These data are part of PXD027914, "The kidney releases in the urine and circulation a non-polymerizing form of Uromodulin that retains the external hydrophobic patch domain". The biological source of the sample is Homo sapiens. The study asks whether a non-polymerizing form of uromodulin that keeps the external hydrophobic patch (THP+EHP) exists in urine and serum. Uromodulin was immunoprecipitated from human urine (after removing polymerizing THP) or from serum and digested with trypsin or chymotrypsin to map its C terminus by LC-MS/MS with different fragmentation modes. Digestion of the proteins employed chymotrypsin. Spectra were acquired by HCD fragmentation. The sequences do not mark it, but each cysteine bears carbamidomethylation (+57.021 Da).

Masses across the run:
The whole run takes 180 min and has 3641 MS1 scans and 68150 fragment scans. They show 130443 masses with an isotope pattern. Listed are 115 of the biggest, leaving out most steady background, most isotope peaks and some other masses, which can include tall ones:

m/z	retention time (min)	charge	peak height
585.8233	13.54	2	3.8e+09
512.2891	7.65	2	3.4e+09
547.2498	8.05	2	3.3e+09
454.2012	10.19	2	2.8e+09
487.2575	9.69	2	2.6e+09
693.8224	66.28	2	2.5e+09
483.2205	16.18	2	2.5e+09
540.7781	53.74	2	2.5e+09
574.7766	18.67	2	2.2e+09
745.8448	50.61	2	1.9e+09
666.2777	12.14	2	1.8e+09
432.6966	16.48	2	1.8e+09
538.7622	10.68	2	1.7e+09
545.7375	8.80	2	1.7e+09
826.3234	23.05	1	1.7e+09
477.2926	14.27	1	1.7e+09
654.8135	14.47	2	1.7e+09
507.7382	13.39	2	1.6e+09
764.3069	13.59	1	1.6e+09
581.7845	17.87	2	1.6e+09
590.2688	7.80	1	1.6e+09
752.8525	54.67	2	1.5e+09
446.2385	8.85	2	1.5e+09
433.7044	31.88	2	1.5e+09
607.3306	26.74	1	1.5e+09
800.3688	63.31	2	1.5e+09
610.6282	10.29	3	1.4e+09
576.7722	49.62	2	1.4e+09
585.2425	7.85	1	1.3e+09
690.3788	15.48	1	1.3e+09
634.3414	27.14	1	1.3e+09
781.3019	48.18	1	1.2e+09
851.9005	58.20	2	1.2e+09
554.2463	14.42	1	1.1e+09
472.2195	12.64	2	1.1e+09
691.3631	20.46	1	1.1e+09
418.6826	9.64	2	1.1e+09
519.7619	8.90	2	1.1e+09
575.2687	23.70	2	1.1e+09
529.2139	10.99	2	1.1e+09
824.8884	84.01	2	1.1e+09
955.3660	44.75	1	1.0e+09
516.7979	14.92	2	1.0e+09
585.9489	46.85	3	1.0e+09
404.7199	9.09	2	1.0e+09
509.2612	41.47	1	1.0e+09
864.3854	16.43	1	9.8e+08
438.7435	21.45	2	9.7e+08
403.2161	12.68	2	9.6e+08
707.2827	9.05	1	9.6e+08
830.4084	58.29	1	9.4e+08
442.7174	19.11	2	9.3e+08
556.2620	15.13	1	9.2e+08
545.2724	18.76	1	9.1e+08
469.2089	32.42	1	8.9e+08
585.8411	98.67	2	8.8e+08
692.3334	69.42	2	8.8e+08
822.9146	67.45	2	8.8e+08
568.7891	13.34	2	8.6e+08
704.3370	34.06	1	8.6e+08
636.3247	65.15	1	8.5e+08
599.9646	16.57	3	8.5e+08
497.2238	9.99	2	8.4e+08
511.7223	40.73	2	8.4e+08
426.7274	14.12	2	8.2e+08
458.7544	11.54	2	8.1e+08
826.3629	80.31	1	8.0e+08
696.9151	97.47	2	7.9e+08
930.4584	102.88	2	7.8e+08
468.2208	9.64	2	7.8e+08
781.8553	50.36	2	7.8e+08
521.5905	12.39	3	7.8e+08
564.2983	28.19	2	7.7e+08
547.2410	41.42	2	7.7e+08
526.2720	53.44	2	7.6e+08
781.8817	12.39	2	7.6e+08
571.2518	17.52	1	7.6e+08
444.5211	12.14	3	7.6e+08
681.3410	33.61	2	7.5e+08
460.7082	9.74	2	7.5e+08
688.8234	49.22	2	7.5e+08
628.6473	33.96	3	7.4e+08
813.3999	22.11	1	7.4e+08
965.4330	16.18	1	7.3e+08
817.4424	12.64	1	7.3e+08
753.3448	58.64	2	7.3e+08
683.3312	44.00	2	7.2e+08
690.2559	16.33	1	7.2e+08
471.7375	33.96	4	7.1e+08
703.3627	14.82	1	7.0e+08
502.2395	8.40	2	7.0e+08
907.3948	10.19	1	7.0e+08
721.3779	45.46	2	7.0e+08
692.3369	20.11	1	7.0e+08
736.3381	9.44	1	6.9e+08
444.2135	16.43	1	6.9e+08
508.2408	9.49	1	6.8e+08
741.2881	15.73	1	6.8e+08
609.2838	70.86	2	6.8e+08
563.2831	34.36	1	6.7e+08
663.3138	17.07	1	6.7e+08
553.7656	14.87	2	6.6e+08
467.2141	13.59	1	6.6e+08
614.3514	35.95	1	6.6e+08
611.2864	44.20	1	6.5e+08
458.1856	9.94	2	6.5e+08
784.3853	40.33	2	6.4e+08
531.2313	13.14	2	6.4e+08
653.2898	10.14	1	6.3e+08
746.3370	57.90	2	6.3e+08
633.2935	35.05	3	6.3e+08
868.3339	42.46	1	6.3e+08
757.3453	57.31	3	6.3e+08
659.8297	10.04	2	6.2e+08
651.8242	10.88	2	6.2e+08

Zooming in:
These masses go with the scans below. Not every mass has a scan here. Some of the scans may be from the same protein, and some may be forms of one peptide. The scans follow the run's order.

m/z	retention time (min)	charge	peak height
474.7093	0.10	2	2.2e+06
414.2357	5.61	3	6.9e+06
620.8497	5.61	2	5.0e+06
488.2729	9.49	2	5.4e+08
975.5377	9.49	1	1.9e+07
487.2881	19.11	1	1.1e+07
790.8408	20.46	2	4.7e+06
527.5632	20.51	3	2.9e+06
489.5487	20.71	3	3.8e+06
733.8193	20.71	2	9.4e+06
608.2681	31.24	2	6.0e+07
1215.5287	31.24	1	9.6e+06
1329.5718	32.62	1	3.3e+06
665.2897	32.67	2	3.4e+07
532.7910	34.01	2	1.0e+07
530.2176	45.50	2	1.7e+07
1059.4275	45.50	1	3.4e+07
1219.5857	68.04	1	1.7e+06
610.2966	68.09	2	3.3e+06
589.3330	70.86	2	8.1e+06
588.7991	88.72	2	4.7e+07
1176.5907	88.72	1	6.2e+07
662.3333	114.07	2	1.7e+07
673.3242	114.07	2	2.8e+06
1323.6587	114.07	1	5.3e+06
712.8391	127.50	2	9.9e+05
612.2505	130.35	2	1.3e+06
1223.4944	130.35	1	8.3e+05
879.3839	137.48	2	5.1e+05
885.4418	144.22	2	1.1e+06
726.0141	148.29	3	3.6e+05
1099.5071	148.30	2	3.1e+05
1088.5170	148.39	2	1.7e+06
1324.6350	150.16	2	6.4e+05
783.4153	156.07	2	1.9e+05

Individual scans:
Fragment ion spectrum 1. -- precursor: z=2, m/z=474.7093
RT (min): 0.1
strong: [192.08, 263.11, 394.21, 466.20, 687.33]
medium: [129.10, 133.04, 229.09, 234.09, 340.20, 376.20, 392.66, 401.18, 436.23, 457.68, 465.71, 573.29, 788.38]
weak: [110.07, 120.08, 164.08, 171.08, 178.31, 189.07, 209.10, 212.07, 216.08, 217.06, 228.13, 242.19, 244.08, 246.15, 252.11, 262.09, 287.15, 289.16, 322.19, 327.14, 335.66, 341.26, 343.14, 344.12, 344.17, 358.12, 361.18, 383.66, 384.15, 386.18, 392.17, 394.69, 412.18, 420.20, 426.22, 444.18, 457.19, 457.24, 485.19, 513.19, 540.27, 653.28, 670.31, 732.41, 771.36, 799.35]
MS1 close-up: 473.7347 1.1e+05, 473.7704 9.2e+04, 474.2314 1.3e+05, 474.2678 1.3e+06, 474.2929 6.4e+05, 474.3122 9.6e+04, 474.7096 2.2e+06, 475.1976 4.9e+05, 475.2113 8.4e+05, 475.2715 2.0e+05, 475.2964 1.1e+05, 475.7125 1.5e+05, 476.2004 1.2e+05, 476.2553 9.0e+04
Assigned peaks: {"110.07": "immonium H", "120.08": "immonium F", "133.04": "a1", "234.09": "a2", "244.08": "b2-H2O", "262.09": "b2", "287.15": "y4(2+)", "322.19": "y2", "335.66": "y5-NH3(2+)", "344.17": "y5(2+)", "358.12": "b3-H2O", "383.66": "b6-NH3(2+)", "386.18": "y6-NH3(2+)", "392.17": "b6(2+)", "394.69": "y6(2+)", "436.23": "y3", "465.71": "precursor-H2O(2+)", "466.20": "precursor-NH3(2+)", "485.19": "a4", "513.19": "b4", "573.29": "y4", "670.31": "y5-NH3", "687.33": "y5", "771.36": "y6-NH3", "788.38": "y6"}
ID: CTNHNRF
Assignment confidence: almost certain, 99%
Other candidates: none in contention
From: Pepsin A-4 (PGA4, P0DJD7) (or a close relative)

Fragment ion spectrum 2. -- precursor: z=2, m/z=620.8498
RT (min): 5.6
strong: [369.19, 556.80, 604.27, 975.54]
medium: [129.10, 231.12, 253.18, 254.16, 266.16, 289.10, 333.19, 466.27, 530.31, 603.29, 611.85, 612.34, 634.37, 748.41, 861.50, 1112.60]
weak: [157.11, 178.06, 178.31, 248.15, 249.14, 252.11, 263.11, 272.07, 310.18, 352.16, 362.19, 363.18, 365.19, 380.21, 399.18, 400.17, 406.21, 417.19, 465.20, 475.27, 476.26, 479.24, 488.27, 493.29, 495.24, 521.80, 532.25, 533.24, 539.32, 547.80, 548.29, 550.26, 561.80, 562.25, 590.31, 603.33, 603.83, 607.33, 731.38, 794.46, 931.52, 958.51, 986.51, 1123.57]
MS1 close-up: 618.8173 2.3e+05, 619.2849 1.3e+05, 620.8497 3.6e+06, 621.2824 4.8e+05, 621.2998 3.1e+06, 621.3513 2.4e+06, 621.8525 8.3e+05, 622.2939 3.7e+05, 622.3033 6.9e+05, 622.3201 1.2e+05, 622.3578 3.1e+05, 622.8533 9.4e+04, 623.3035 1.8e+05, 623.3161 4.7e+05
Assigned peaks: {"248.15": "b2-H2O", "249.14": "b2-NH3", "252.11": "internal HN", "266.16": "b2", "310.18": "y2", "362.19": "b3-H2O", "363.18": "b3-NH3", "365.19": "internal HNL", "380.21": "b3", "466.27": "b8(2+)", "476.26": "b4-NH3", "479.24": "internal HNLN", "488.27": "y8(2+)", "493.29": "b4", "521.80": "b9-NH3(2+)", "530.31": "b9(2+)", "548.29": "y9-NH3(2+)", "556.80": "y9(2+)", "590.31": "b5-NH3", "607.33": "b5", "611.85": "precursor-H2O(2+)", "612.34": "precursor-NH3(2+)", "634.37": "y5", "731.38": "y6-NH3", "748.41": "y6", "861.50": "y7", "931.52": "b8", "958.51": "y8-NH3", "975.54": "y8", "1112.60": "y9"}
ID: KHNLNPARKY
Assignment confidence: almost certain, 99%
Other candidates: none in contention
From: Pepsin A-4 (PGA4, P0DJD7) (or a close relative)

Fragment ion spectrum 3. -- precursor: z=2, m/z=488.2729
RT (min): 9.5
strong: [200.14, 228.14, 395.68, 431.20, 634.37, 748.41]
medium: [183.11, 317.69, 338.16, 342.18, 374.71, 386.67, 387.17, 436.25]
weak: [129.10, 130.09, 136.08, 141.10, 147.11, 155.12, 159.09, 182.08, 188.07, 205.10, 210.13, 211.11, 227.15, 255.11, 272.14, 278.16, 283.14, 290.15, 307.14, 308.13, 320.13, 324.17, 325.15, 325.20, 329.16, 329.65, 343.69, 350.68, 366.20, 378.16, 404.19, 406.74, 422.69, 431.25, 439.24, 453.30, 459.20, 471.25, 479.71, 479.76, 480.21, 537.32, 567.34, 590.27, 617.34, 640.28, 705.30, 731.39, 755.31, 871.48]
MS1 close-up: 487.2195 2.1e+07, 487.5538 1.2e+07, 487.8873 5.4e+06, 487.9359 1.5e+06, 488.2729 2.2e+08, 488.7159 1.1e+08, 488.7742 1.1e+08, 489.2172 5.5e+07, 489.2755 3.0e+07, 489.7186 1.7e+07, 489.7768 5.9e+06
Against scan 2, this peptide measures about 265.15 Da lighter. Recurring here: scan 2's y5 and y6. Moved by the same mass: that scan's b4 to 228.14 (b2 here), b5 to 342.18 (b3 here).
Assigned peaks: {"136.08": "immonium Y", "182.08": "y1", "200.14": "a2", "210.13": "b2-H2O", "211.11": "b2-NH3", "228.14": "b2", "283.14": "internal NPA", "317.69": "y5(2+)", "324.17": "b3-H2O", "325.15": "b3-NH3", "325.20": "internal PAR", "342.18": "b3", "366.20": "y6-NH3(2+)", "374.71": "y6(2+)", "431.25": "y7(2+)", "439.24": "internal NPAR", "453.30": "internal PARK", "479.76": "precursor-NH3(2+)", "537.32": "y4", "617.34": "y5-NH3", "634.37": "y5", "731.39": "y6-NH3", "748.41": "y6"}
ID: NLNPARKY
Assignment confidence: almost certain, 99%
Other candidates: none in contention
From: Pepsin A-4 (PGA4, P0DJD7) (or a close relative)

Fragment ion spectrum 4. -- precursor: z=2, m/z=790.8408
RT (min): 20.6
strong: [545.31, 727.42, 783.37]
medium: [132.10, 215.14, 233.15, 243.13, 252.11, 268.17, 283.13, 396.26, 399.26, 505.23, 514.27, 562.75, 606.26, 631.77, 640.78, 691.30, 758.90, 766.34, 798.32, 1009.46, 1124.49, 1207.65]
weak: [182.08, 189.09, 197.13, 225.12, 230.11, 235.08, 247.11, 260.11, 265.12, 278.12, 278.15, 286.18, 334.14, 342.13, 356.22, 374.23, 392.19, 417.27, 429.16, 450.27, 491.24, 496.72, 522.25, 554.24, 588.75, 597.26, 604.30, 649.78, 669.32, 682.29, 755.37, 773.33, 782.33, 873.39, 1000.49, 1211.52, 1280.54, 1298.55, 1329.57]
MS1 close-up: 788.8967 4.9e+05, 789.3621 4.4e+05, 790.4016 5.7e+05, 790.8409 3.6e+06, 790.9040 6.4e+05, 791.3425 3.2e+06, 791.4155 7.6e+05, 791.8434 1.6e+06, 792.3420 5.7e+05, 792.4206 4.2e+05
Assigned peaks: {"182.08": "y1", "189.09": "internal ST", "235.08": "b2-NH3", "252.11": "b2", "265.12": "y2-H2O", "283.13": "y2", "342.13": "internal PED", "392.19": "b6(2+)", "429.16": "internal PEDS", "496.72": "b8-NH3(2+)", "505.23": "b8(2+)", "522.25": "b4", "554.24": "b9-NH3(2+)", "562.75": "b9(2+)", "597.26": "b10-H2O(2+)", "606.26": "b10(2+)", "640.78": "b11-H2O(2+)", "649.78": "b11(2+)", "669.32": "b5", "691.30": "b12-H2O(2+)", "755.37": "a6", "766.34": "b6-NH3", "782.33": "precursor-NH3(2+)", "783.37": "b6", "798.32": "y7", "1009.46": "b8", "1124.49": "b9", "1211.52": "b10", "1280.54": "b11-H2O", "1298.55": "b11", "1329.57": "y11"}
ID: NHNRFNPEDSSTY
Assignment confidence: almost certain, 99%
Other candidates: none in contention
From: Pepsin A-4 (PGA4, P0DJD7) (or a close relative)

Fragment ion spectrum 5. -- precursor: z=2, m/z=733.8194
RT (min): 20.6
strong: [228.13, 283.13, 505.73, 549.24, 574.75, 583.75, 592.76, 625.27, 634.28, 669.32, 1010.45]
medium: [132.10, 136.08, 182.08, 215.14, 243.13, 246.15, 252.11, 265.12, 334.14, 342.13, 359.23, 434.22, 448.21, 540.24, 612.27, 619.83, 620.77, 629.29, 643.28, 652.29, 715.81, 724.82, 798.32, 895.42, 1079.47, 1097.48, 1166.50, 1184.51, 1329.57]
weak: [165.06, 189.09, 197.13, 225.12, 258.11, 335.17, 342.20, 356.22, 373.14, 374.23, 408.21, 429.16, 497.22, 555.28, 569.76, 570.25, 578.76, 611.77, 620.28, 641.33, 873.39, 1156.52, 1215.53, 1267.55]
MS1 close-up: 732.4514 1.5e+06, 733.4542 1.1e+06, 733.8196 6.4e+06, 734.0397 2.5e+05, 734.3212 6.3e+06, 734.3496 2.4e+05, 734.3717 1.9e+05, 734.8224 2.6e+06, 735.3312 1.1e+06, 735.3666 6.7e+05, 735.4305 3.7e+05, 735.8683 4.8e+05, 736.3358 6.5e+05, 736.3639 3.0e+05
Against scan 4, the neutral mass is about 114.04 Da lighter. Shared peaks include scan 4's y1, y2, y7 and y11. Moved by the same mass, divided by the ion's charge: that scan's b4 to 408.21 (b3 here), b5 to 555.28 (b4 here), b6 to 669.32 (b5 here), b8 to 895.42 (b7 here), b8(2+) to 448.21 (b7(2+) here).
Assigned peaks: {"136.08": "immonium Y", "182.08": "y1", "189.09": "internal ST", "252.11": "b2", "265.12": "y2-H2O", "283.13": "y2", "342.13": "internal PED", "408.21": "b3", "429.16": "internal PEDS", "448.21": "b7(2+)", "497.22": "b8-NH3(2+)", "505.73": "b8(2+)", "540.24": "b9-H2O(2+)", "549.24": "b9(2+)", "555.28": "b4", "583.75": "b10-H2O(2+)", "592.76": "b10(2+)", "634.28": "b11-H2O(2+)", "641.33": "a5", "643.28": "b11(2+)", "652.29": "b5-NH3", "669.32": "b5", "724.82": "precursor-H2O(2+)", "798.32": "y7", "895.42": "b7", "1010.45": "b8", "1079.47": "b9-H2O", "1097.48": "b9", "1156.52": "a10", "1166.50": "b10-H2O", "1184.51": "b10", "1215.53": "y10", "1267.55": "b11-H2O", "1329.57": "y11"}
ID: HNRFNPEDSSTY
Assignment confidence: almost certain, 99%
Other candidates: none in contention
From: Pepsin A-4 (PGA4, P0DJD7) (or a close relative)

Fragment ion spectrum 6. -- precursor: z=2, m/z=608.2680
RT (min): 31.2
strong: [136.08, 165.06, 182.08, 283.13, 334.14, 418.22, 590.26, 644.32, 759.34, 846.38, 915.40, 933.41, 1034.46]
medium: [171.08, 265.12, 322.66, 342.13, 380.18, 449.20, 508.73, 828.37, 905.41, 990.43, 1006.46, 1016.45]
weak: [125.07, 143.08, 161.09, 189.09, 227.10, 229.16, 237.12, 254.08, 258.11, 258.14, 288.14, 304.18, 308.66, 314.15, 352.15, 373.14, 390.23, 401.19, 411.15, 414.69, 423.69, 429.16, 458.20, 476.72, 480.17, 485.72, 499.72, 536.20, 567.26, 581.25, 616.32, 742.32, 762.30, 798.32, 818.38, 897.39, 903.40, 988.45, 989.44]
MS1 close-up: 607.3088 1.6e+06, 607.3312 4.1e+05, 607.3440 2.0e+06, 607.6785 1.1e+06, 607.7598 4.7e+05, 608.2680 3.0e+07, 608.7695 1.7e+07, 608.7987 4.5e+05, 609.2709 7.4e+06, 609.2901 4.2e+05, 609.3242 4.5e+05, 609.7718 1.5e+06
Compared with scan 5, this peptide measures about 251.10 Da lighter. Recurring here: scan 5's y1, y2 and y7. Shifted by that mass, divided by the ion's charge: scan 5's b4 to 304.18 (b2 here), b5 to 418.22 (b3 here), b7 to 644.32 (b5 here), b7(2+) to 322.66 (b5(2+) here), b8 to 759.34 (b6 here).
Assigned peaks: {"136.08": "immonium Y", "161.09": "internal ST-CO", "171.08": "internal ST-H2O", "182.08": "y1", "189.09": "internal ST", "227.10": "internal PE", "265.12": "y2-H2O", "283.13": "y2", "304.18": "b2", "314.15": "b5-NH3(2+)", "322.66": "b5(2+)", "342.13": "internal PED", "352.15": "y3-H2O", "380.18": "b6(2+)", "390.23": "a3", "401.19": "b3-NH3", "414.69": "b7-H2O(2+)", "418.22": "b3", "423.69": "b7(2+)", "429.16": "internal PEDS", "458.20": "b8-H2O(2+)", "508.73": "b9-H2O(2+)", "616.32": "a5", "644.32": "b5", "742.32": "b6-NH3", "759.34": "b6", "798.32": "y7", "818.38": "a7", "828.37": "b7-H2O", "846.38": "b7", "905.41": "a8", "915.40": "b8-H2O", "933.41": "b8", "1006.46": "a9", "1016.45": "b9-H2O", "1034.46": "b9"}
ID: RFNPEDSSTY
Assignment confidence: almost certain, 99%
Other candidates: none in contention
From: Pepsin A-4 (PGA4, P0DJD7) (or a close relative)

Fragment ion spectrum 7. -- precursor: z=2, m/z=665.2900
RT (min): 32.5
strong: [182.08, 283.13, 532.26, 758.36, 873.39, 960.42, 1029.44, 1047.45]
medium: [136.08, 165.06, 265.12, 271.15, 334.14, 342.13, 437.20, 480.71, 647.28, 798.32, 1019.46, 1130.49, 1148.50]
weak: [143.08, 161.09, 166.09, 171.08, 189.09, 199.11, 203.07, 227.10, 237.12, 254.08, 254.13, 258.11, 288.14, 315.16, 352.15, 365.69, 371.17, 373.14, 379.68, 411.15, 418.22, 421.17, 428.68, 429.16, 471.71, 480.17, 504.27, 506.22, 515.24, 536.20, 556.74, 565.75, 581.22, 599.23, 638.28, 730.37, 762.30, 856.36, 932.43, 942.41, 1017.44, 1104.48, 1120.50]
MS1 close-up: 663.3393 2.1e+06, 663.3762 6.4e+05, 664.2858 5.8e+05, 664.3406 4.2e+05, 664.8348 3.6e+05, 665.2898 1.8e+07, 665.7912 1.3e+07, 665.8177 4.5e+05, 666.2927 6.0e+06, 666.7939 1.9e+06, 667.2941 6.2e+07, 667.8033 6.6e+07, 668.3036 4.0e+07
Relative to scan 6, the neutral mass is about 114.04 Da heavier. Recurring here: that scan's y1, y2 and y7. Moved by the same mass, divided by the ion's charge: scan 6's b2 to 418.22 (b3 here), b3 to 532.26 (b4 here), b5 to 758.36 (b6 here), b5(2+) to 379.68 (b6(2+) here), b6 to 873.39 (b7 here).
Assigned peaks: {"136.08": "immonium Y", "161.09": "internal ST-CO", "171.08": "internal ST-H2O", "182.08": "y1", "189.09": "internal ST", "199.11": "internal PE-CO", "203.07": "internal DS", "227.10": "internal PE", "254.13": "b2-NH3", "265.12": "y2-H2O", "271.15": "b2", "283.13": "y2", "315.16": "b5(2+)", "342.13": "internal PED", "352.15": "y3-H2O", "371.17": "b6-NH3(2+)", "379.68": "b6(2+)", "418.22": "b3", "428.68": "b7-NH3(2+)", "429.16": "internal PEDS", "437.20": "b7(2+)", "471.71": "b8-H2O(2+)", "480.71": "b8(2+)", "504.27": "a4", "515.24": "b4-NH3", "532.26": "b4", "565.75": "b10-H2O(2+)", "730.37": "a6", "758.36": "b6", "798.32": "y7", "856.36": "b7-NH3", "873.39": "b7", "932.43": "a8", "942.41": "b8-H2O", "960.42": "b8", "1019.46": "a9", "1029.44": "b9-H2O", "1047.45": "b9", "1120.50": "a10", "1130.49": "b10-H2O", "1148.50": "b10"}
ID: NRFNPEDSSTY
Assignment confidence: almost certain, 99%
Other candidates: none in contention
From: Pepsin A-4 (PGA4, P0DJD7) (or a close relative)

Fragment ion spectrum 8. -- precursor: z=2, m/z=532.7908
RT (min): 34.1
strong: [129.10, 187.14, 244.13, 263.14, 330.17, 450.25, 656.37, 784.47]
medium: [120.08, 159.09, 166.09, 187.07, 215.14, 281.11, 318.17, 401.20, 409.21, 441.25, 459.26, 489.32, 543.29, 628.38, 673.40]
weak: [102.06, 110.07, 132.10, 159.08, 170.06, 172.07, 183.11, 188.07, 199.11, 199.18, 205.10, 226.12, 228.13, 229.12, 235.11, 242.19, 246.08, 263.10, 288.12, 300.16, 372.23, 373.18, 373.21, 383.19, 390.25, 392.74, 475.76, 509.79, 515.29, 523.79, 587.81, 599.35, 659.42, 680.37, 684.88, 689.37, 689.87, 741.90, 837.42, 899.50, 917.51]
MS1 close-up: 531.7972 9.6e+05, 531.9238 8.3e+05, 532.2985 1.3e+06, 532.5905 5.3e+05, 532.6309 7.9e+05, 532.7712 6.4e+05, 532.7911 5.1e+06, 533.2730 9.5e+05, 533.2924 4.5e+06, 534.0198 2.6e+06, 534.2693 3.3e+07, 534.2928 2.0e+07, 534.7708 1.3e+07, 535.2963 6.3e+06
Assigned peaks: {"102.06": "immonium E", "120.08": "immonium F", "166.09": "y1", "242.19": "internal LK", "244.13": "internal KD", "263.10": "y2-H2O", "281.11": "y2", "373.18": "b3", "392.74": "b7(2+)", "409.21": "y3", "441.25": "b8-H2O(2+)", "450.25": "b8(2+)", "515.29": "a5", "523.79": "precursor-H2O(2+)", "543.29": "b5", "628.38": "a6", "656.37": "b6", "784.47": "b7", "899.50": "b8"}
ID: SERGLLKDF
Assignment confidence: almost certain, 99%
Other candidates: none in contention
From: Pepsin A-4 (PGA4, P0DJD7) (or a close relative)

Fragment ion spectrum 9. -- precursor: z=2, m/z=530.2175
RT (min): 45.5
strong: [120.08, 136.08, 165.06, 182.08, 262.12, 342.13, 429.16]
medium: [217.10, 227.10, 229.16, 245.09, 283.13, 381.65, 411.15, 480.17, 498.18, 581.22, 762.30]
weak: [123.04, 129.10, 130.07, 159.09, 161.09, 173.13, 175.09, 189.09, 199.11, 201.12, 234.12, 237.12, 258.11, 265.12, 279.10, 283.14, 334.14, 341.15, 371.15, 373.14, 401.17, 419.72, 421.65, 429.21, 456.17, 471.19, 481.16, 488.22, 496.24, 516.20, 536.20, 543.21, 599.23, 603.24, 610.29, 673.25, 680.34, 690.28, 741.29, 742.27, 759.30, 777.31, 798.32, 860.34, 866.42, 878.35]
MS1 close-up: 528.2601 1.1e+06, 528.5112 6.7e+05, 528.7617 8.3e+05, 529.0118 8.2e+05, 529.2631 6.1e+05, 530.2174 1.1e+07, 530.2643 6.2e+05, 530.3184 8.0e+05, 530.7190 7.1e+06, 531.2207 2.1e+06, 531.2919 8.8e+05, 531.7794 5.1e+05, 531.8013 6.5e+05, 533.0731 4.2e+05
Compared with scan 6, the neutral mass is about 156.10 Da lighter. The peaks in common include scan 6's y1, y2 and y7. Moved by the same mass: that scan's b3 to 262.12 (b2 here), b5 to 488.22 (b4 here), b6 to 603.24 (b5 here), b7 to 690.28 (b6 here), b8 to 777.31 (b7 here).
Assigned peaks: {"120.08": "immonium F", "136.08": "immonium Y", "161.09": "internal ST-CO", "182.08": "y1", "189.09": "internal ST", "199.11": "internal PE-CO", "227.10": "internal PE", "234.12": "a2", "245.09": "b2-NH3", "262.12": "b2", "265.12": "y2-H2O", "283.13": "y2", "341.15": "internal NPE", "342.13": "internal PED", "429.16": "internal PEDS", "456.17": "internal NPED", "471.19": "b4-NH3", "488.22": "b4", "516.20": "internal PEDSS", "603.24": "b5", "673.25": "b6-NH3", "690.28": "b6", "759.30": "b7-H2O", "777.31": "b7", "798.32": "y7", "860.34": "b8-H2O", "878.35": "b8"}
ID: FNPEDSSTY
Assignment confidence: almost certain, 99%
Other candidates: none in contention
From: Pepsin A-4 (PGA4, P0DJD7) (or a close relative)

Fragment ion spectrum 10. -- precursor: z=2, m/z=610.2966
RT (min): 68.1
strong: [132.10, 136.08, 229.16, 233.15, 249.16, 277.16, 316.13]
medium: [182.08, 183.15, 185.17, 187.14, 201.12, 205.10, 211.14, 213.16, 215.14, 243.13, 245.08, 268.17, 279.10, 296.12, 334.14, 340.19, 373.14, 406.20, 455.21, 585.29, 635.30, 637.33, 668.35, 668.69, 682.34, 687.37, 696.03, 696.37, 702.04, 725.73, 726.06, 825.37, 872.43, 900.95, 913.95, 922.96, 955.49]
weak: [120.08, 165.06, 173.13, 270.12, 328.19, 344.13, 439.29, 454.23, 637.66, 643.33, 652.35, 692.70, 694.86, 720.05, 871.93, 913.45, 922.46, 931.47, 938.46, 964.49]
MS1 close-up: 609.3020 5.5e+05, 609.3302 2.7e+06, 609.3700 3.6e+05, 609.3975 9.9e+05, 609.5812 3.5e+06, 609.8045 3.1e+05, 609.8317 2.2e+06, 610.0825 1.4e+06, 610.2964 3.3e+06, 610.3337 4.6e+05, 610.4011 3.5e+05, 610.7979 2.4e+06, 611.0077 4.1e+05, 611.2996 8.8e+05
Assigned peaks: {"136.08": "immonium Y", "182.08": "y1", "185.17": "a2", "213.16": "b2", "279.10": "y2-NH3", "296.12": "y2", "328.19": "b3", "585.29": "b5", "635.30": "y5", "682.34": "b6"}
ID: LVDEQPLENY
Assignment confidence: highly likely, 95%
Other candidates: none in contention
From: Pepsin A-4 (PGA4, P0DJD7) (or a close relative)

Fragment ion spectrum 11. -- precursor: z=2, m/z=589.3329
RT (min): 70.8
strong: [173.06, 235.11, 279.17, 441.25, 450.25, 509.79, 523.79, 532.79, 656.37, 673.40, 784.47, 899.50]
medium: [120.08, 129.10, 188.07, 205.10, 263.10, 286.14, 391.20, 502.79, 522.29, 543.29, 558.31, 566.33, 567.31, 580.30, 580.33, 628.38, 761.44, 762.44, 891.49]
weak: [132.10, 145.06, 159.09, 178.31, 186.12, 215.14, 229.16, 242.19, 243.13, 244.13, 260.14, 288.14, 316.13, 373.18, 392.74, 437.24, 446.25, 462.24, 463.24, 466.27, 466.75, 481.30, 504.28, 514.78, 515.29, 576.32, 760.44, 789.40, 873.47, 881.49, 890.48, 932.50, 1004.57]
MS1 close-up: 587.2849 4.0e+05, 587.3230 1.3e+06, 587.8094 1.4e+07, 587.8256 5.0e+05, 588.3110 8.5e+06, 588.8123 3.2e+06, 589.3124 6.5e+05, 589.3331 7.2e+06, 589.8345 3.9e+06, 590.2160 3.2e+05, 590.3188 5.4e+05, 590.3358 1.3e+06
Compared with scan 8, the neutral mass is about 113.08 Da heavier. Shared peaks include scan 8's b3, b5, b6, b7, b7(2+), b8 and b8(2+). Shifted by that mass: that scan's y1 to 279.17 (y2 here), y3 to 522.29 (y4 here).
Assigned peaks: {"120.08": "immonium F", "132.10": "y1", "235.11": "internal DF-CO", "242.19": "internal LK", "244.13": "internal KD", "263.10": "internal DF", "279.17": "y2", "373.18": "b3", "391.20": "internal KDF", "392.74": "b7(2+)", "441.25": "b8-H2O(2+)", "450.25": "b8(2+)", "481.30": "y8(2+)", "504.28": "y4-H2O", "514.78": "b9-H2O(2+)", "515.29": "a5", "522.29": "y4", "523.79": "b9(2+)", "543.29": "b5", "580.33": "precursor-H2O(2+)", "628.38": "a6", "656.37": "b6", "784.47": "b7", "881.49": "b8-H2O", "899.50": "b8"}
ID: SERGLLKDFL
Assignment confidence: almost certain, 99%
Other candidates: none in contention
From: Pepsin A-4 (PGA4, P0DJD7) (or a close relative)

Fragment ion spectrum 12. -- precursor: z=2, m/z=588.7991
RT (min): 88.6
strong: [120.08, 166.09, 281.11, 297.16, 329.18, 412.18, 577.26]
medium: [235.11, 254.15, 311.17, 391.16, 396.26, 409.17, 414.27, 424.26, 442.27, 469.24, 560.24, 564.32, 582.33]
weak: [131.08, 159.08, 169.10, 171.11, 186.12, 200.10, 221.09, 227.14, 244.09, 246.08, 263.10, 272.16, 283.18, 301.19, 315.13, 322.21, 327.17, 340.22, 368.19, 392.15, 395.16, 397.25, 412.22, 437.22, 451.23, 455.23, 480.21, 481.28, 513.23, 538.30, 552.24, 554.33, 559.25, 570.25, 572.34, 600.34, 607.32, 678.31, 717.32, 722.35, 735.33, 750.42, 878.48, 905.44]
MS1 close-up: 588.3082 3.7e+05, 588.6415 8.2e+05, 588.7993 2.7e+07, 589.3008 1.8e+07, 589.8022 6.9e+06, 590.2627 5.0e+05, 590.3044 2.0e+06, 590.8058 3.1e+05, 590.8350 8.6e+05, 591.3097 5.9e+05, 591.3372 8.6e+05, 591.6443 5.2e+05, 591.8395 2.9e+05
Assigned peaks: {"120.08": "immonium F", "131.08": "a2", "159.08": "b2", "166.09": "y1", "169.10": "internal PA", "171.11": "internal IG", "200.10": "internal AQ", "244.09": "internal QD", "254.15": "b3-H2O", "263.10": "y2-H2O", "272.16": "b3", "281.11": "y2", "297.16": "internal PAQ", "301.19": "a4", "311.17": "b4-H2O", "315.13": "internal AQD", "327.17": "internal GTPA", "329.18": "b4", "391.16": "y3-H2O", "392.15": "y3-NH3", "409.17": "y3", "412.18": "internal PAQD", "414.27": "a5", "424.26": "b5-H2O", "442.27": "b5", "480.21": "y4", "481.28": "b6-H2O", "559.25": "y5-H2O", "560.24": "y5-NH3", "572.34": "a7", "577.26": "y5", "582.33": "b7-H2O", "600.34": "b7", "678.31": "y6", "717.32": "y7-H2O", "735.33": "y7", "750.42": "b9-H2O", "878.48": "b10-H2O", "905.44": "y9"}
ID: GTIGIGTPAQDF
Assignment confidence: almost certain, 99%
Other candidates: none in contention
From: Pepsin A-4 (PGA4, P0DJD7) (or a close relative)

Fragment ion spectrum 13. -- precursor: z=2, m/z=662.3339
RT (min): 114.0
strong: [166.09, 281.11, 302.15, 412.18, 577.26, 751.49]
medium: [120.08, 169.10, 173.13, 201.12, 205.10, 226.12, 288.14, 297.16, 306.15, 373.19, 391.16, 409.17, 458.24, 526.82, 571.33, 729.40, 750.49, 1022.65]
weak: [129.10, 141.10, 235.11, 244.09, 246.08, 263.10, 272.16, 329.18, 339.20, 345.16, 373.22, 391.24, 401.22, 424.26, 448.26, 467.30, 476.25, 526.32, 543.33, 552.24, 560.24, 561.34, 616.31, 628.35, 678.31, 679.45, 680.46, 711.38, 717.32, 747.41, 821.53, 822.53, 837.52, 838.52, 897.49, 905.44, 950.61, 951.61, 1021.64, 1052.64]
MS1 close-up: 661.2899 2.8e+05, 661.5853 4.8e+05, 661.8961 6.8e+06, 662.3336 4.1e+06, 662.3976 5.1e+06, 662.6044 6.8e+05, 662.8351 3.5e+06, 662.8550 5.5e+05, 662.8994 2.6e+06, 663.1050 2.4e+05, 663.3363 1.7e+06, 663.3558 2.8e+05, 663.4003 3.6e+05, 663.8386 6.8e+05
Compared with scan 12, the neutral mass is about 147.07 Da heavier. Shared peaks include scan 12's y1, y2, y3, y5, y6 and y9. Shifted by that mass: that scan's b2 to 306.15 (b3 here), b4 to 476.25 (b5 here), b7 to 747.41 (b8 here).
Assigned peaks: {"120.08": "immonium F", "166.09": "y1", "205.10": "b2", "263.10": "y2-H2O", "281.11": "y2", "288.14": "b3-H2O", "297.16": "internal PAQ", "306.15": "b3", "329.18": "internal GTIG", "391.16": "y3-H2O", "401.22": "b4-H2O", "409.17": "y3", "412.18": "internal PAQD", "448.26": "a5", "458.24": "b5-H2O", "476.25": "b5", "560.24": "y5-NH3", "571.33": "b6-H2O", "577.26": "y5", "628.35": "b7-H2O", "678.31": "y6", "717.32": "y7-H2O", "729.40": "b8-H2O", "747.41": "b8", "897.49": "b10-H2O", "905.44": "y9"}
ID: FGTIGIGTPAQDF
Assignment confidence: almost certain, 99%
Other candidates: none in contention
From: Pepsin A-4 (PGA4, P0DJD7) (or a close relative)
Probable second peptide in the scan: SLAPQIKVIAPW [z=2] - b2 201.12, b3 272.16, y2 302.15, y3 373.19, b8 837.52, b9 950.61, b10 1021.64

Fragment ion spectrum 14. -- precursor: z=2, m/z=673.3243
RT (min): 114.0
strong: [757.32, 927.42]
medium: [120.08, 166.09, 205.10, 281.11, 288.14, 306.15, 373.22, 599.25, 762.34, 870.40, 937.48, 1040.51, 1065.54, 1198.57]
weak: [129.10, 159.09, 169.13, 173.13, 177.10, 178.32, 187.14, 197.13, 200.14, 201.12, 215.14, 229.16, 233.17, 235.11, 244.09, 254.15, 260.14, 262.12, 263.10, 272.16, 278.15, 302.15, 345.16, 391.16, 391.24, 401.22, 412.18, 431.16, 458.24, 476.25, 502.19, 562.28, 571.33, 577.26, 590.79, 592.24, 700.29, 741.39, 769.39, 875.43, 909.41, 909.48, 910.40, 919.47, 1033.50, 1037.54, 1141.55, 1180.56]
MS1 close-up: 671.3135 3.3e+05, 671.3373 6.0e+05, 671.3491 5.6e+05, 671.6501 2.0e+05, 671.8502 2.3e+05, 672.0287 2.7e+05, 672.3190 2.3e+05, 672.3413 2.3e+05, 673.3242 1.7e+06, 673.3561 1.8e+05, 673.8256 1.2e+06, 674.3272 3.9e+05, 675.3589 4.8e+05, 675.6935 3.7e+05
Assigned peaks: nothing assigned
ID: unidentified

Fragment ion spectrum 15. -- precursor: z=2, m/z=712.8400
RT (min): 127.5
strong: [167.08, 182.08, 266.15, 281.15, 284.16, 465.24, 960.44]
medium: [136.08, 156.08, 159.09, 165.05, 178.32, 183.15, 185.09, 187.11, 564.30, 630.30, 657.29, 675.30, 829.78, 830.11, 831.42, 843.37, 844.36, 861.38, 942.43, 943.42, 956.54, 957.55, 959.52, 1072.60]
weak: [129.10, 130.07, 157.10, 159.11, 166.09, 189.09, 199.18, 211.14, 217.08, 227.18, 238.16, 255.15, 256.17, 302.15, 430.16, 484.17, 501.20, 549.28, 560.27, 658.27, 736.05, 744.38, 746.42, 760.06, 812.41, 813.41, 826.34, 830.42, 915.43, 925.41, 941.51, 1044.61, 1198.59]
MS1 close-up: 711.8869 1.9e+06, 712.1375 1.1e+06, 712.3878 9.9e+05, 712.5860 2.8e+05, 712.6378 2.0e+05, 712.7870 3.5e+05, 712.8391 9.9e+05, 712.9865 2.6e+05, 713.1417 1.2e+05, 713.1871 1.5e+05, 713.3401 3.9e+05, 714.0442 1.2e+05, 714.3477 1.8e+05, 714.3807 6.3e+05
Assigned peaks: {"136.08": "immonium Y", "157.10": "internal PS-CO", "159.09": "immonium W", "159.11": "internal SV-CO", "167.08": "internal PS-H2O", "182.08": "y1", "185.09": "internal PS", "187.11": "internal SV", "189.09": "a2", "217.08": "b2", "266.15": "internal VPS-H2O", "281.15": "y2", "284.16": "internal VPS", "430.16": "b5-H2O", "465.24": "y4", "564.30": "y5", "657.29": "b7-H2O", "658.27": "b7-NH3", "675.30": "b7", "843.37": "b8-H2O", "844.36": "b8-NH3", "861.38": "b8", "942.43": "b9-H2O", "943.42": "b9-NH3", "960.44": "b9"}
ID: DTGSSNLWVPSVY
Assignment confidence: almost certain, 99%
Other candidates: none in contention
From: Pepsin A-4 (PGA4, P0DJD7) (or a close relative)

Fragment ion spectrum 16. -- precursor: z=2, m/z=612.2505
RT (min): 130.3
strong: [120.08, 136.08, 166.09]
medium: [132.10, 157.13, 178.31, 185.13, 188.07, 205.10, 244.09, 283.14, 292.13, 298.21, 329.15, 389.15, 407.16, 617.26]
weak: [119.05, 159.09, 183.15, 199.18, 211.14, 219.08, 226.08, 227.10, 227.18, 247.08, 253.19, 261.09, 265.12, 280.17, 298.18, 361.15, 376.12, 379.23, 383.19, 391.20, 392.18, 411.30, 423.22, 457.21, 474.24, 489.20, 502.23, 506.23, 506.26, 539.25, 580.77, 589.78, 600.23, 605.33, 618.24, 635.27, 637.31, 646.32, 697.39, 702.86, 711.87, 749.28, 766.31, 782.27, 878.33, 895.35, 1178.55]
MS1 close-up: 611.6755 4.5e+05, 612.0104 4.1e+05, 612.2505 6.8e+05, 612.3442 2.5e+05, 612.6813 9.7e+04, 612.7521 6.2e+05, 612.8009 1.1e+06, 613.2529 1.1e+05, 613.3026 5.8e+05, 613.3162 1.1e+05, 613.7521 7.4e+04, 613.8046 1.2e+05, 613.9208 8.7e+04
Assigned peaks: {"120.08": "immonium F", "136.08": "immonium Y", "166.09": "y1", "219.08": "internal DM-CO", "226.08": "b2-H2O", "244.09": "b2", "247.08": "internal DM", "261.09": "internal ME", "329.15": "y2", "376.12": "internal DME", "389.15": "b3-H2O", "391.20": "internal NYL", "392.18": "internal YLD", "407.16": "b3", "489.20": "internal LDME", "502.23": "b4-H2O", "506.23": "internal NYLD", "617.26": "b5-H2O", "618.24": "b5-NH3", "635.27": "b5", "749.28": "b6-NH3", "766.31": "b6", "878.33": "b7-NH3", "895.35": "b7"}
ID: ENYLDMEYF
Assignment confidence: almost certain, 99%
Other candidates: none in contention
From: Pepsin A-4 (PGA4, P0DJD7) (or a close relative)

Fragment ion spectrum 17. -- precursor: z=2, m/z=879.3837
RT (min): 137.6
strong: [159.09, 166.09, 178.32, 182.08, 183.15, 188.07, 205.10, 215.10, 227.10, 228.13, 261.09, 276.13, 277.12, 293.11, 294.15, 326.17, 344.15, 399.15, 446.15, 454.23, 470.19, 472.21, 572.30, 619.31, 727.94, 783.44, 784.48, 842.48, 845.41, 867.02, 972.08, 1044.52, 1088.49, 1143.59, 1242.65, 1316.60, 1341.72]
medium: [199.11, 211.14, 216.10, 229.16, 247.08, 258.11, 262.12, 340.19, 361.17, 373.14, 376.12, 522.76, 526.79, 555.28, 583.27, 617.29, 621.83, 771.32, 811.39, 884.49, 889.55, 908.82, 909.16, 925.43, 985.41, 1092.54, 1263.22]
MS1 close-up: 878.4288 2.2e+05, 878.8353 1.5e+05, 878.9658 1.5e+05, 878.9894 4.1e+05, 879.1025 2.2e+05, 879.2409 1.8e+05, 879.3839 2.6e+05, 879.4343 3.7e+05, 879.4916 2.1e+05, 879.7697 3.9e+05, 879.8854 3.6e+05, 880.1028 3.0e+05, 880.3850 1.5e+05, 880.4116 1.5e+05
Assigned peaks: {"182.08": "y1", "215.10": "b2", "293.11": "y2-H2O", "344.15": "b3", "472.21": "b4", "811.39": "b7", "925.43": "b8", "1088.49": "b9", "1316.60": "b11"}
ID: VDEQPLENYLDMEY
Assignment confidence: highly likely, 90%
Other candidates: none in contention
From: Pepsin A-4 (PGA4, P0DJD7) (or a close relative)

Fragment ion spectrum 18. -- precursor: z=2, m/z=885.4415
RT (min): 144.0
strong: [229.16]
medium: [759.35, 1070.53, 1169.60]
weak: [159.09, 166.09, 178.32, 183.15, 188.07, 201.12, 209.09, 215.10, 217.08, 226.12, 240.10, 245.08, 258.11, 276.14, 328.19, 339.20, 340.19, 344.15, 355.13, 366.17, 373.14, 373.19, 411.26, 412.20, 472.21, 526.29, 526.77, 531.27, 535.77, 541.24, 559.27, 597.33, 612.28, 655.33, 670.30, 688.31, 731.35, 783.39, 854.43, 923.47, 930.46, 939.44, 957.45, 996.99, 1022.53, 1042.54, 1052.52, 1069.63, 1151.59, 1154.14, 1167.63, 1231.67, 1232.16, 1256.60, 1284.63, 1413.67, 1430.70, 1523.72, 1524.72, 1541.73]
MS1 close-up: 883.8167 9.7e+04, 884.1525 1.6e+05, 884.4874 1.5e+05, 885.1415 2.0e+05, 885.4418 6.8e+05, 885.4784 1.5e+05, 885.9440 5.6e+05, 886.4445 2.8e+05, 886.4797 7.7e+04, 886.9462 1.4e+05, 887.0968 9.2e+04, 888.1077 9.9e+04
Assigned peaks: {"159.09": "immonium W", "215.10": "internal VD", "217.08": "internal DE-CO", "226.12": "internal PQ", "229.16": "y2", "240.10": "internal EQ-H2O", "245.08": "internal DE", "258.11": "internal EQ", "328.19": "internal LVD", "339.20": "y3-H2O", "340.19": "y3-NH3", "344.15": "internal VDE", "355.13": "internal DEQ-H2O", "373.14": "internal DEQ", "373.19": "b3", "411.26": "internal PTLV", "412.20": "internal PQW", "472.21": "internal VDEQ", "526.29": "internal PTLVD", "531.27": "a4", "541.24": "internal PQWE", "559.27": "b4", "612.28": "internal PQWEA", "655.33": "internal PTLVDE", "670.30": "b5-H2O", "688.31": "b5", "731.35": "a6", "759.35": "b6", "939.44": "b8-H2O", "957.45": "b8", "1042.54": "a9", "1052.52": "b9-H2O", "1070.53": "b9", "1151.59": "b10-H2O", "1169.60": "b10", "1284.63": "b11", "1413.67": "b12", "1523.72": "b13-H2O", "1524.72": "b13-NH3", "1541.73": "b13"}
ID: FPQWEAPTLVDEQPL
Assignment confidence: almost certain, 98%
Other candidates: none in contention
From: Pepsin A-4 (PGA4, P0DJD7) (or a close relative)

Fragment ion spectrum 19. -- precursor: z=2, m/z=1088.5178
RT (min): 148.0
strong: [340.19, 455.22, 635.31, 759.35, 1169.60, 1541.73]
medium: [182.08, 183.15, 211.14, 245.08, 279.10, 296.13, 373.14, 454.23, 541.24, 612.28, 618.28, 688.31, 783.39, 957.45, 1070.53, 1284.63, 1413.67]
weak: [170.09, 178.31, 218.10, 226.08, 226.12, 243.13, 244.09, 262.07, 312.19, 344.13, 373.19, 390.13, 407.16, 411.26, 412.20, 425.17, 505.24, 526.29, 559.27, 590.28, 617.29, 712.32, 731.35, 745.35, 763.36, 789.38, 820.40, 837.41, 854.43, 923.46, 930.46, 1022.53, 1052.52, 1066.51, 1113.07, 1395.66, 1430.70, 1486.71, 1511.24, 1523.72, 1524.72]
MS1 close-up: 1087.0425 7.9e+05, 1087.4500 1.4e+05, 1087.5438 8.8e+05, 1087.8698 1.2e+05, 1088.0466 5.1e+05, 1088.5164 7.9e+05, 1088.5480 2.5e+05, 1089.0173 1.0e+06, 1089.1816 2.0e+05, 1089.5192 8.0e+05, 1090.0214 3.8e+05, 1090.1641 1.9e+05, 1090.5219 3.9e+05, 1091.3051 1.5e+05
Relative to scan 18, this peptide measures about 406.15 Da heavier. The peaks in common include scan 18's b5, b6, b8, b9, b10, b11, b12 and b13. Moved by the same mass: scan 18's y2 to 635.31 (y5 here).
Assigned peaks: {"182.08": "y1", "183.15": "internal PL-CO", "211.14": "internal PL", "226.08": "internal EN-H2O", "226.12": "internal PQ", "243.13": "internal LE", "244.09": "internal EN", "245.08": "internal DE", "279.10": "y2-NH3", "296.13": "y2", "312.19": "internal PTL", "340.19": "internal PLE", "373.14": "internal DEQ", "373.19": "b3", "407.16": "y3-H2O", "411.26": "internal PTLV", "412.20": "internal PQW", "425.17": "y3", "454.23": "internal PLEN", "526.29": "internal PTLVD", "541.24": "internal PQWE", "559.27": "b4", "612.28": "internal PQWEA", "617.29": "y5-H2O", "618.28": "y5-NH3", "635.31": "y5", "688.31": "b5", "731.35": "a6", "745.35": "y6-H2O", "759.35": "b6", "763.36": "y6", "957.45": "b8", "1052.52": "b9-H2O", "1070.53": "b9", "1169.60": "b10", "1284.63": "b11", "1395.66": "b12-H2O", "1413.67": "b12", "1523.72": "b13-H2O", "1524.72": "b13-NH3", "1541.73": "b13"}
ID: FPQWEAPTLVDEQPLENY
Assignment confidence: almost certain, 99%
Other candidates: none in contention
From: Pepsin A-4 (PGA4, P0DJD7) (or a close relative)

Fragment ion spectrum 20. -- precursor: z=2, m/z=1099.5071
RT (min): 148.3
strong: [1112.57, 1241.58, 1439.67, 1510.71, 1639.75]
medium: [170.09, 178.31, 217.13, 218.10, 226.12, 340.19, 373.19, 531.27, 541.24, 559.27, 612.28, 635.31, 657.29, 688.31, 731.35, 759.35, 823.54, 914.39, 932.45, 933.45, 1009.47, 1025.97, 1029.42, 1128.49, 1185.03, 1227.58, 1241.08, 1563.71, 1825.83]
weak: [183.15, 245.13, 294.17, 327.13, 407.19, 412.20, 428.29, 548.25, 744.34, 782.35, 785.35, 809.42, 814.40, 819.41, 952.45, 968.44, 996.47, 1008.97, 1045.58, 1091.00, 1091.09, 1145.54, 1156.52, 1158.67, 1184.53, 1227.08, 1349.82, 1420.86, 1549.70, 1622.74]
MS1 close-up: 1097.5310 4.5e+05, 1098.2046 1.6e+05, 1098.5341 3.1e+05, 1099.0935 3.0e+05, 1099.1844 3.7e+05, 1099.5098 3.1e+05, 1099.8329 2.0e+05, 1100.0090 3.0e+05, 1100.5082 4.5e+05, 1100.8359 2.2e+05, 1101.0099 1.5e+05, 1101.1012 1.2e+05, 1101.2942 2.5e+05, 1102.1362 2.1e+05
Relative to scan 19, the neutral mass is about 21.98 Da heavier. The peaks in common include scan 19's b3, b4, b5, b6 and y5. Moved by the same mass: that scan's b13 to 1563.71.
Assigned peaks: {"217.13": "a2", "226.12": "internal PQ", "245.13": "b2", "340.19": "internal PLE", "373.19": "b3", "412.20": "internal PQW", "531.27": "a4", "541.24": "internal PQWE", "559.27": "b4", "612.28": "internal PQWEA", "635.31": "y5", "688.31": "b5", "731.35": "a6", "759.35": "b6", "914.39": "y7", "1029.42": "y8", "1091.00": "precursor-NH3(2+)", "1128.49": "y9", "1241.58": "y10", "1439.67": "y12", "1510.71": "y13", "1563.71": "b13", "1622.74": "y14-NH3", "1639.75": "y14", "1825.83": "y15"}
ID: FPQWEAPTLVDEQPLENY, carrying a sodium ion in place of a proton (+21.982 Da) at an undetermined site
Assignment confidence: highly likely, 90%
Other candidates: none in contention
From: Pepsin A-4 (PGA4, P0DJD7) (or a close relative)

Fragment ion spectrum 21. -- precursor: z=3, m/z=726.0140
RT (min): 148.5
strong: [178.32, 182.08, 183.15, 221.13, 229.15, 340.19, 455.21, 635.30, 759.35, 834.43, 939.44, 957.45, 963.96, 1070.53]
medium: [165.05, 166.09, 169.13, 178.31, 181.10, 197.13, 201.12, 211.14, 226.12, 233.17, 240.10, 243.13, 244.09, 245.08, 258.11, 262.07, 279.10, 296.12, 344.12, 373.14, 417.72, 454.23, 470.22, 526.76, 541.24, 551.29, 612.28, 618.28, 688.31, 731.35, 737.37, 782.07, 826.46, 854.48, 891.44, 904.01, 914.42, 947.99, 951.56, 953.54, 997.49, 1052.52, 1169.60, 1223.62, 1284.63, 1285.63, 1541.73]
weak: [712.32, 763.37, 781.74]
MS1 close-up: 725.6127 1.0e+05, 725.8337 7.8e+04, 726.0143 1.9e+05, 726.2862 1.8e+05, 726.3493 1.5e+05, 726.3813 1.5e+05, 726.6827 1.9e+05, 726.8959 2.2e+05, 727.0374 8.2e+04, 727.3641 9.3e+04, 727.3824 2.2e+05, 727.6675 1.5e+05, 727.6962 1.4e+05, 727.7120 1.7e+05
Same neutral mass as scan 19, in a different charge state and at about the same time. The peaks in common include scan 19's b9, b10, b11, b13, y1, y2, y5 and y6.
Assigned peaks: {"182.08": "y1", "279.10": "y2-NH3", "296.12": "y2", "340.19": "internal PLE", "373.14": "internal DEQ", "454.23": "internal PLEN", "541.24": "internal PQWE", "612.28": "internal PQWEA", "618.28": "y5-NH3", "635.30": "y5", "688.31": "b5", "731.35": "a6", "759.35": "b6", "763.37": "y6", "939.44": "b8-H2O", "957.45": "b8", "1052.52": "b9-H2O", "1070.53": "b9", "1169.60": "b10", "1284.63": "b11", "1285.63": "b11 isotope", "1541.73": "b13"}
ID: FPQWEAPTLVDEQPLENY
Assignment confidence: almost certain, 99%
Other candidates: none in contention
From: Pepsin A-4 (PGA4, P0DJD7) (or a close relative)

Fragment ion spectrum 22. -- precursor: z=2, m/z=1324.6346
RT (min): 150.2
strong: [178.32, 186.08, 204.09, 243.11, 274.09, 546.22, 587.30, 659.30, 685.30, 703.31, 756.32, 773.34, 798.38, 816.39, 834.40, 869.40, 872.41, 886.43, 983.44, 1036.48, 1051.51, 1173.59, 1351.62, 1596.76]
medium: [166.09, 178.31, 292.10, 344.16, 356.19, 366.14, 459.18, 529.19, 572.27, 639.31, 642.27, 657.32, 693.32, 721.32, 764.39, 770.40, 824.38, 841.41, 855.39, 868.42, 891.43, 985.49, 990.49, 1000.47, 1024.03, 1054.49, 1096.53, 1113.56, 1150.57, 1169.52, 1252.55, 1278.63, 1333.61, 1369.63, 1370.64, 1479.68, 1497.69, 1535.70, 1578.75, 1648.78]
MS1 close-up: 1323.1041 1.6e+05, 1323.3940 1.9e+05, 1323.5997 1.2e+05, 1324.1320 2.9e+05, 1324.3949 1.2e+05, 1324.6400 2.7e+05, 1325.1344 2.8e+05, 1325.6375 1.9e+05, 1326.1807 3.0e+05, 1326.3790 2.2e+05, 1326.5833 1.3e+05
Assigned peaks: {"166.09": "y1", "344.16": "internal TNQ", "356.19": "internal NQI", "459.18": "internal DTNQ", "657.32": "b8-CH4SO", "693.32": "a8", "703.31": "b8-H2O", "721.32": "b8", "770.40": "b9-CH4SO", "816.39": "b9-H2O", "824.38": "y7", "834.40": "b9", "891.43": "b10", "990.49": "b11-CH4SO", "1036.48": "b11-H2O", "1051.51": "y10", "1054.49": "b11", "1150.57": "y11", "1169.52": "b12", "1252.55": "b13-H2O", "1278.63": "y12", "1351.62": "b14-H2O", "1369.63": "b14", "1370.64": "b14 isotope", "1479.68": "b15-H2O", "1497.69": "b15", "1578.75": "b16-H2O", "1596.76": "b16"}
ID: GTGSM(ox)TGILGYDTVQVGGISDTNQIF with an M+1 precursor
Assignment confidence: highly likely, 90%
Other candidates: none in contention
From: Pepsin A-4 (PGA4, P0DJD7) (or a close relative)

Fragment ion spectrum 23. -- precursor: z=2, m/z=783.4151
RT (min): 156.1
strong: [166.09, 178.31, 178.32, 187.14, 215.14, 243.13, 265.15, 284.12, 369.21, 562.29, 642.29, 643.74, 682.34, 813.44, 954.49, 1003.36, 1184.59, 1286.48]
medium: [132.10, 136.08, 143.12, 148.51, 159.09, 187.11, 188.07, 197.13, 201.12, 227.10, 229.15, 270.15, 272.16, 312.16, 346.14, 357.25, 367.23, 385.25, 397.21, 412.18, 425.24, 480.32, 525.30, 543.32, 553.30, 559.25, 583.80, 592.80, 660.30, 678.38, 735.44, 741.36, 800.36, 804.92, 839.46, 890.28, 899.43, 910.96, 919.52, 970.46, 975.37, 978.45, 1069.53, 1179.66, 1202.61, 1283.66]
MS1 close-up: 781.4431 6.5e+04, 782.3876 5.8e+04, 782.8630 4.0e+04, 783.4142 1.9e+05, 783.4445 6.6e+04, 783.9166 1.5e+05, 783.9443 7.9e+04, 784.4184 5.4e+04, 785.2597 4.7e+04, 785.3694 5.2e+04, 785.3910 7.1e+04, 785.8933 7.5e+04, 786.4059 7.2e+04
Assigned peaks: {"166.09": "y1", "187.14": "a2", "197.13": "b2-H2O", "215.14": "b2", "265.15": "y2", "270.15": "internal TPA", "272.16": "b3", "357.25": "a4", "367.23": "b4-H2O", "369.21": "internal IGTP", "385.25": "b4", "412.18": "internal PAQD", "525.30": "b6-H2O", "543.32": "b6", "559.25": "internal PAQDF", "660.30": "internal PAQDFT", "839.46": "b9", "954.49": "b10", "1184.59": "b12-H2O", "1202.61": "b12", "1283.66": "b13-H2O"}
ID: TIGIGTPAQDFTVVF
Assignment confidence: almost certain, 99%
Other candidates: none in contention
From: Pepsin A-4 (PGA4, P0DJD7) (or a close relative)

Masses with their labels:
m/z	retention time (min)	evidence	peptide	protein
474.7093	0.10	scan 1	CTNHNRF	PGA4 (or a close relative)
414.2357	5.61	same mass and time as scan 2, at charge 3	KHNLNPARKY	PGA4 (or a close relative)
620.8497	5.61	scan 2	KHNLNPARKY	PGA4 (or a close relative)
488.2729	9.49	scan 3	NLNPARKY	PGA4 (or a close relative)
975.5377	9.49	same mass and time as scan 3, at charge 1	NLNPARKY	PGA4 (or a close relative)
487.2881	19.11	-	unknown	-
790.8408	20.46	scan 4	NHNRFNPEDSSTY	PGA4 (or a close relative)
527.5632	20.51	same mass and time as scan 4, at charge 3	NHNRFNPEDSSTY	PGA4 (or a close relative)
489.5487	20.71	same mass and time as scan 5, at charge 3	HNRFNPEDSSTY	PGA4 (or a close relative)
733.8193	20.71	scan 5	HNRFNPEDSSTY	PGA4 (or a close relative)
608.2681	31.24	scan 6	RFNPEDSSTY	PGA4 (or a close relative)
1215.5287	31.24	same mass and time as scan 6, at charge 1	RFNPEDSSTY	PGA4 (or a close relative)
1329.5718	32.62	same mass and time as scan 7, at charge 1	NRFNPEDSSTY	PGA4 (or a close relative)
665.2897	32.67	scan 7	NRFNPEDSSTY	PGA4 (or a close relative)
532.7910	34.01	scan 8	SERGLLKDF	PGA4 (or a close relative)
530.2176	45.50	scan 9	FNPEDSSTY	PGA4 (or a close relative)
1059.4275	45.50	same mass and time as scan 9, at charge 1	FNPEDSSTY	PGA4 (or a close relative)
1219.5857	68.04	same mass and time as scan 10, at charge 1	LVDEQPLENY	PGA4 (or a close relative)
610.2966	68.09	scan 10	LVDEQPLENY	PGA4 (or a close relative)
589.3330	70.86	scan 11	SERGLLKDFL	PGA4 (or a close relative)
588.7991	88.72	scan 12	GTIGIGTPAQDF	PGA4 (or a close relative)
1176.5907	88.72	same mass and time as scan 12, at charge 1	GTIGIGTPAQDF	PGA4 (or a close relative)
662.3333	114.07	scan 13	FGTIGIGTPAQDF	PGA4 (or a close relative)
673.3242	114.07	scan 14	unknown	-
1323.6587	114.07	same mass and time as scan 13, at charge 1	FGTIGIGTPAQDF	PGA4 (or a close relative)
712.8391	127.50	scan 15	DTGSSNLWVPSVY	PGA4 (or a close relative)
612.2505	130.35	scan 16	ENYLDMEYF	PGA4 (or a close relative)
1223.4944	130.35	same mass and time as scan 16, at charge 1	ENYLDMEYF	PGA4 (or a close relative)
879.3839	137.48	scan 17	VDEQPLENYLDMEY	PGA4 (or a close relative)
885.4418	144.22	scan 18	FPQWEAPTLVDEQPL	PGA4 (or a close relative)
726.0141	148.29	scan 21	FPQWEAPTLVDEQPLENY	PGA4 (or a close relative)
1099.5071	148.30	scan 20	FPQWEAPTLVDEQPLENY with a sodium ion in place of a proton (+21.982 Da) (unlocalised)	PGA4 (or a close relative)
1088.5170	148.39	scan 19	FPQWEAPTLVDEQPLENY	PGA4 (or a close relative)
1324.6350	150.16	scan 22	GTGSM(ox)TGILGYDTVQVGGISDTNQIF with an M+1 precursor	PGA4 (or a close relative)
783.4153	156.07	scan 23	TIGIGTPAQDFTVVF	PGA4 (or a close relative)

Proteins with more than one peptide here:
- Scans 1, 2, 3, 4, 5, 6, 7, 8, 9, 10, 11, 12, 13, 15, 16, 17, 18, 19, 20, 21, 22 and 23: 20 peptides of Pepsin A-4 (PGA4, P0DJD7). These scans cover residues 33-42, 44-106, 112-126 and 138-163 of its 388 residues. Each could also come from a close relative.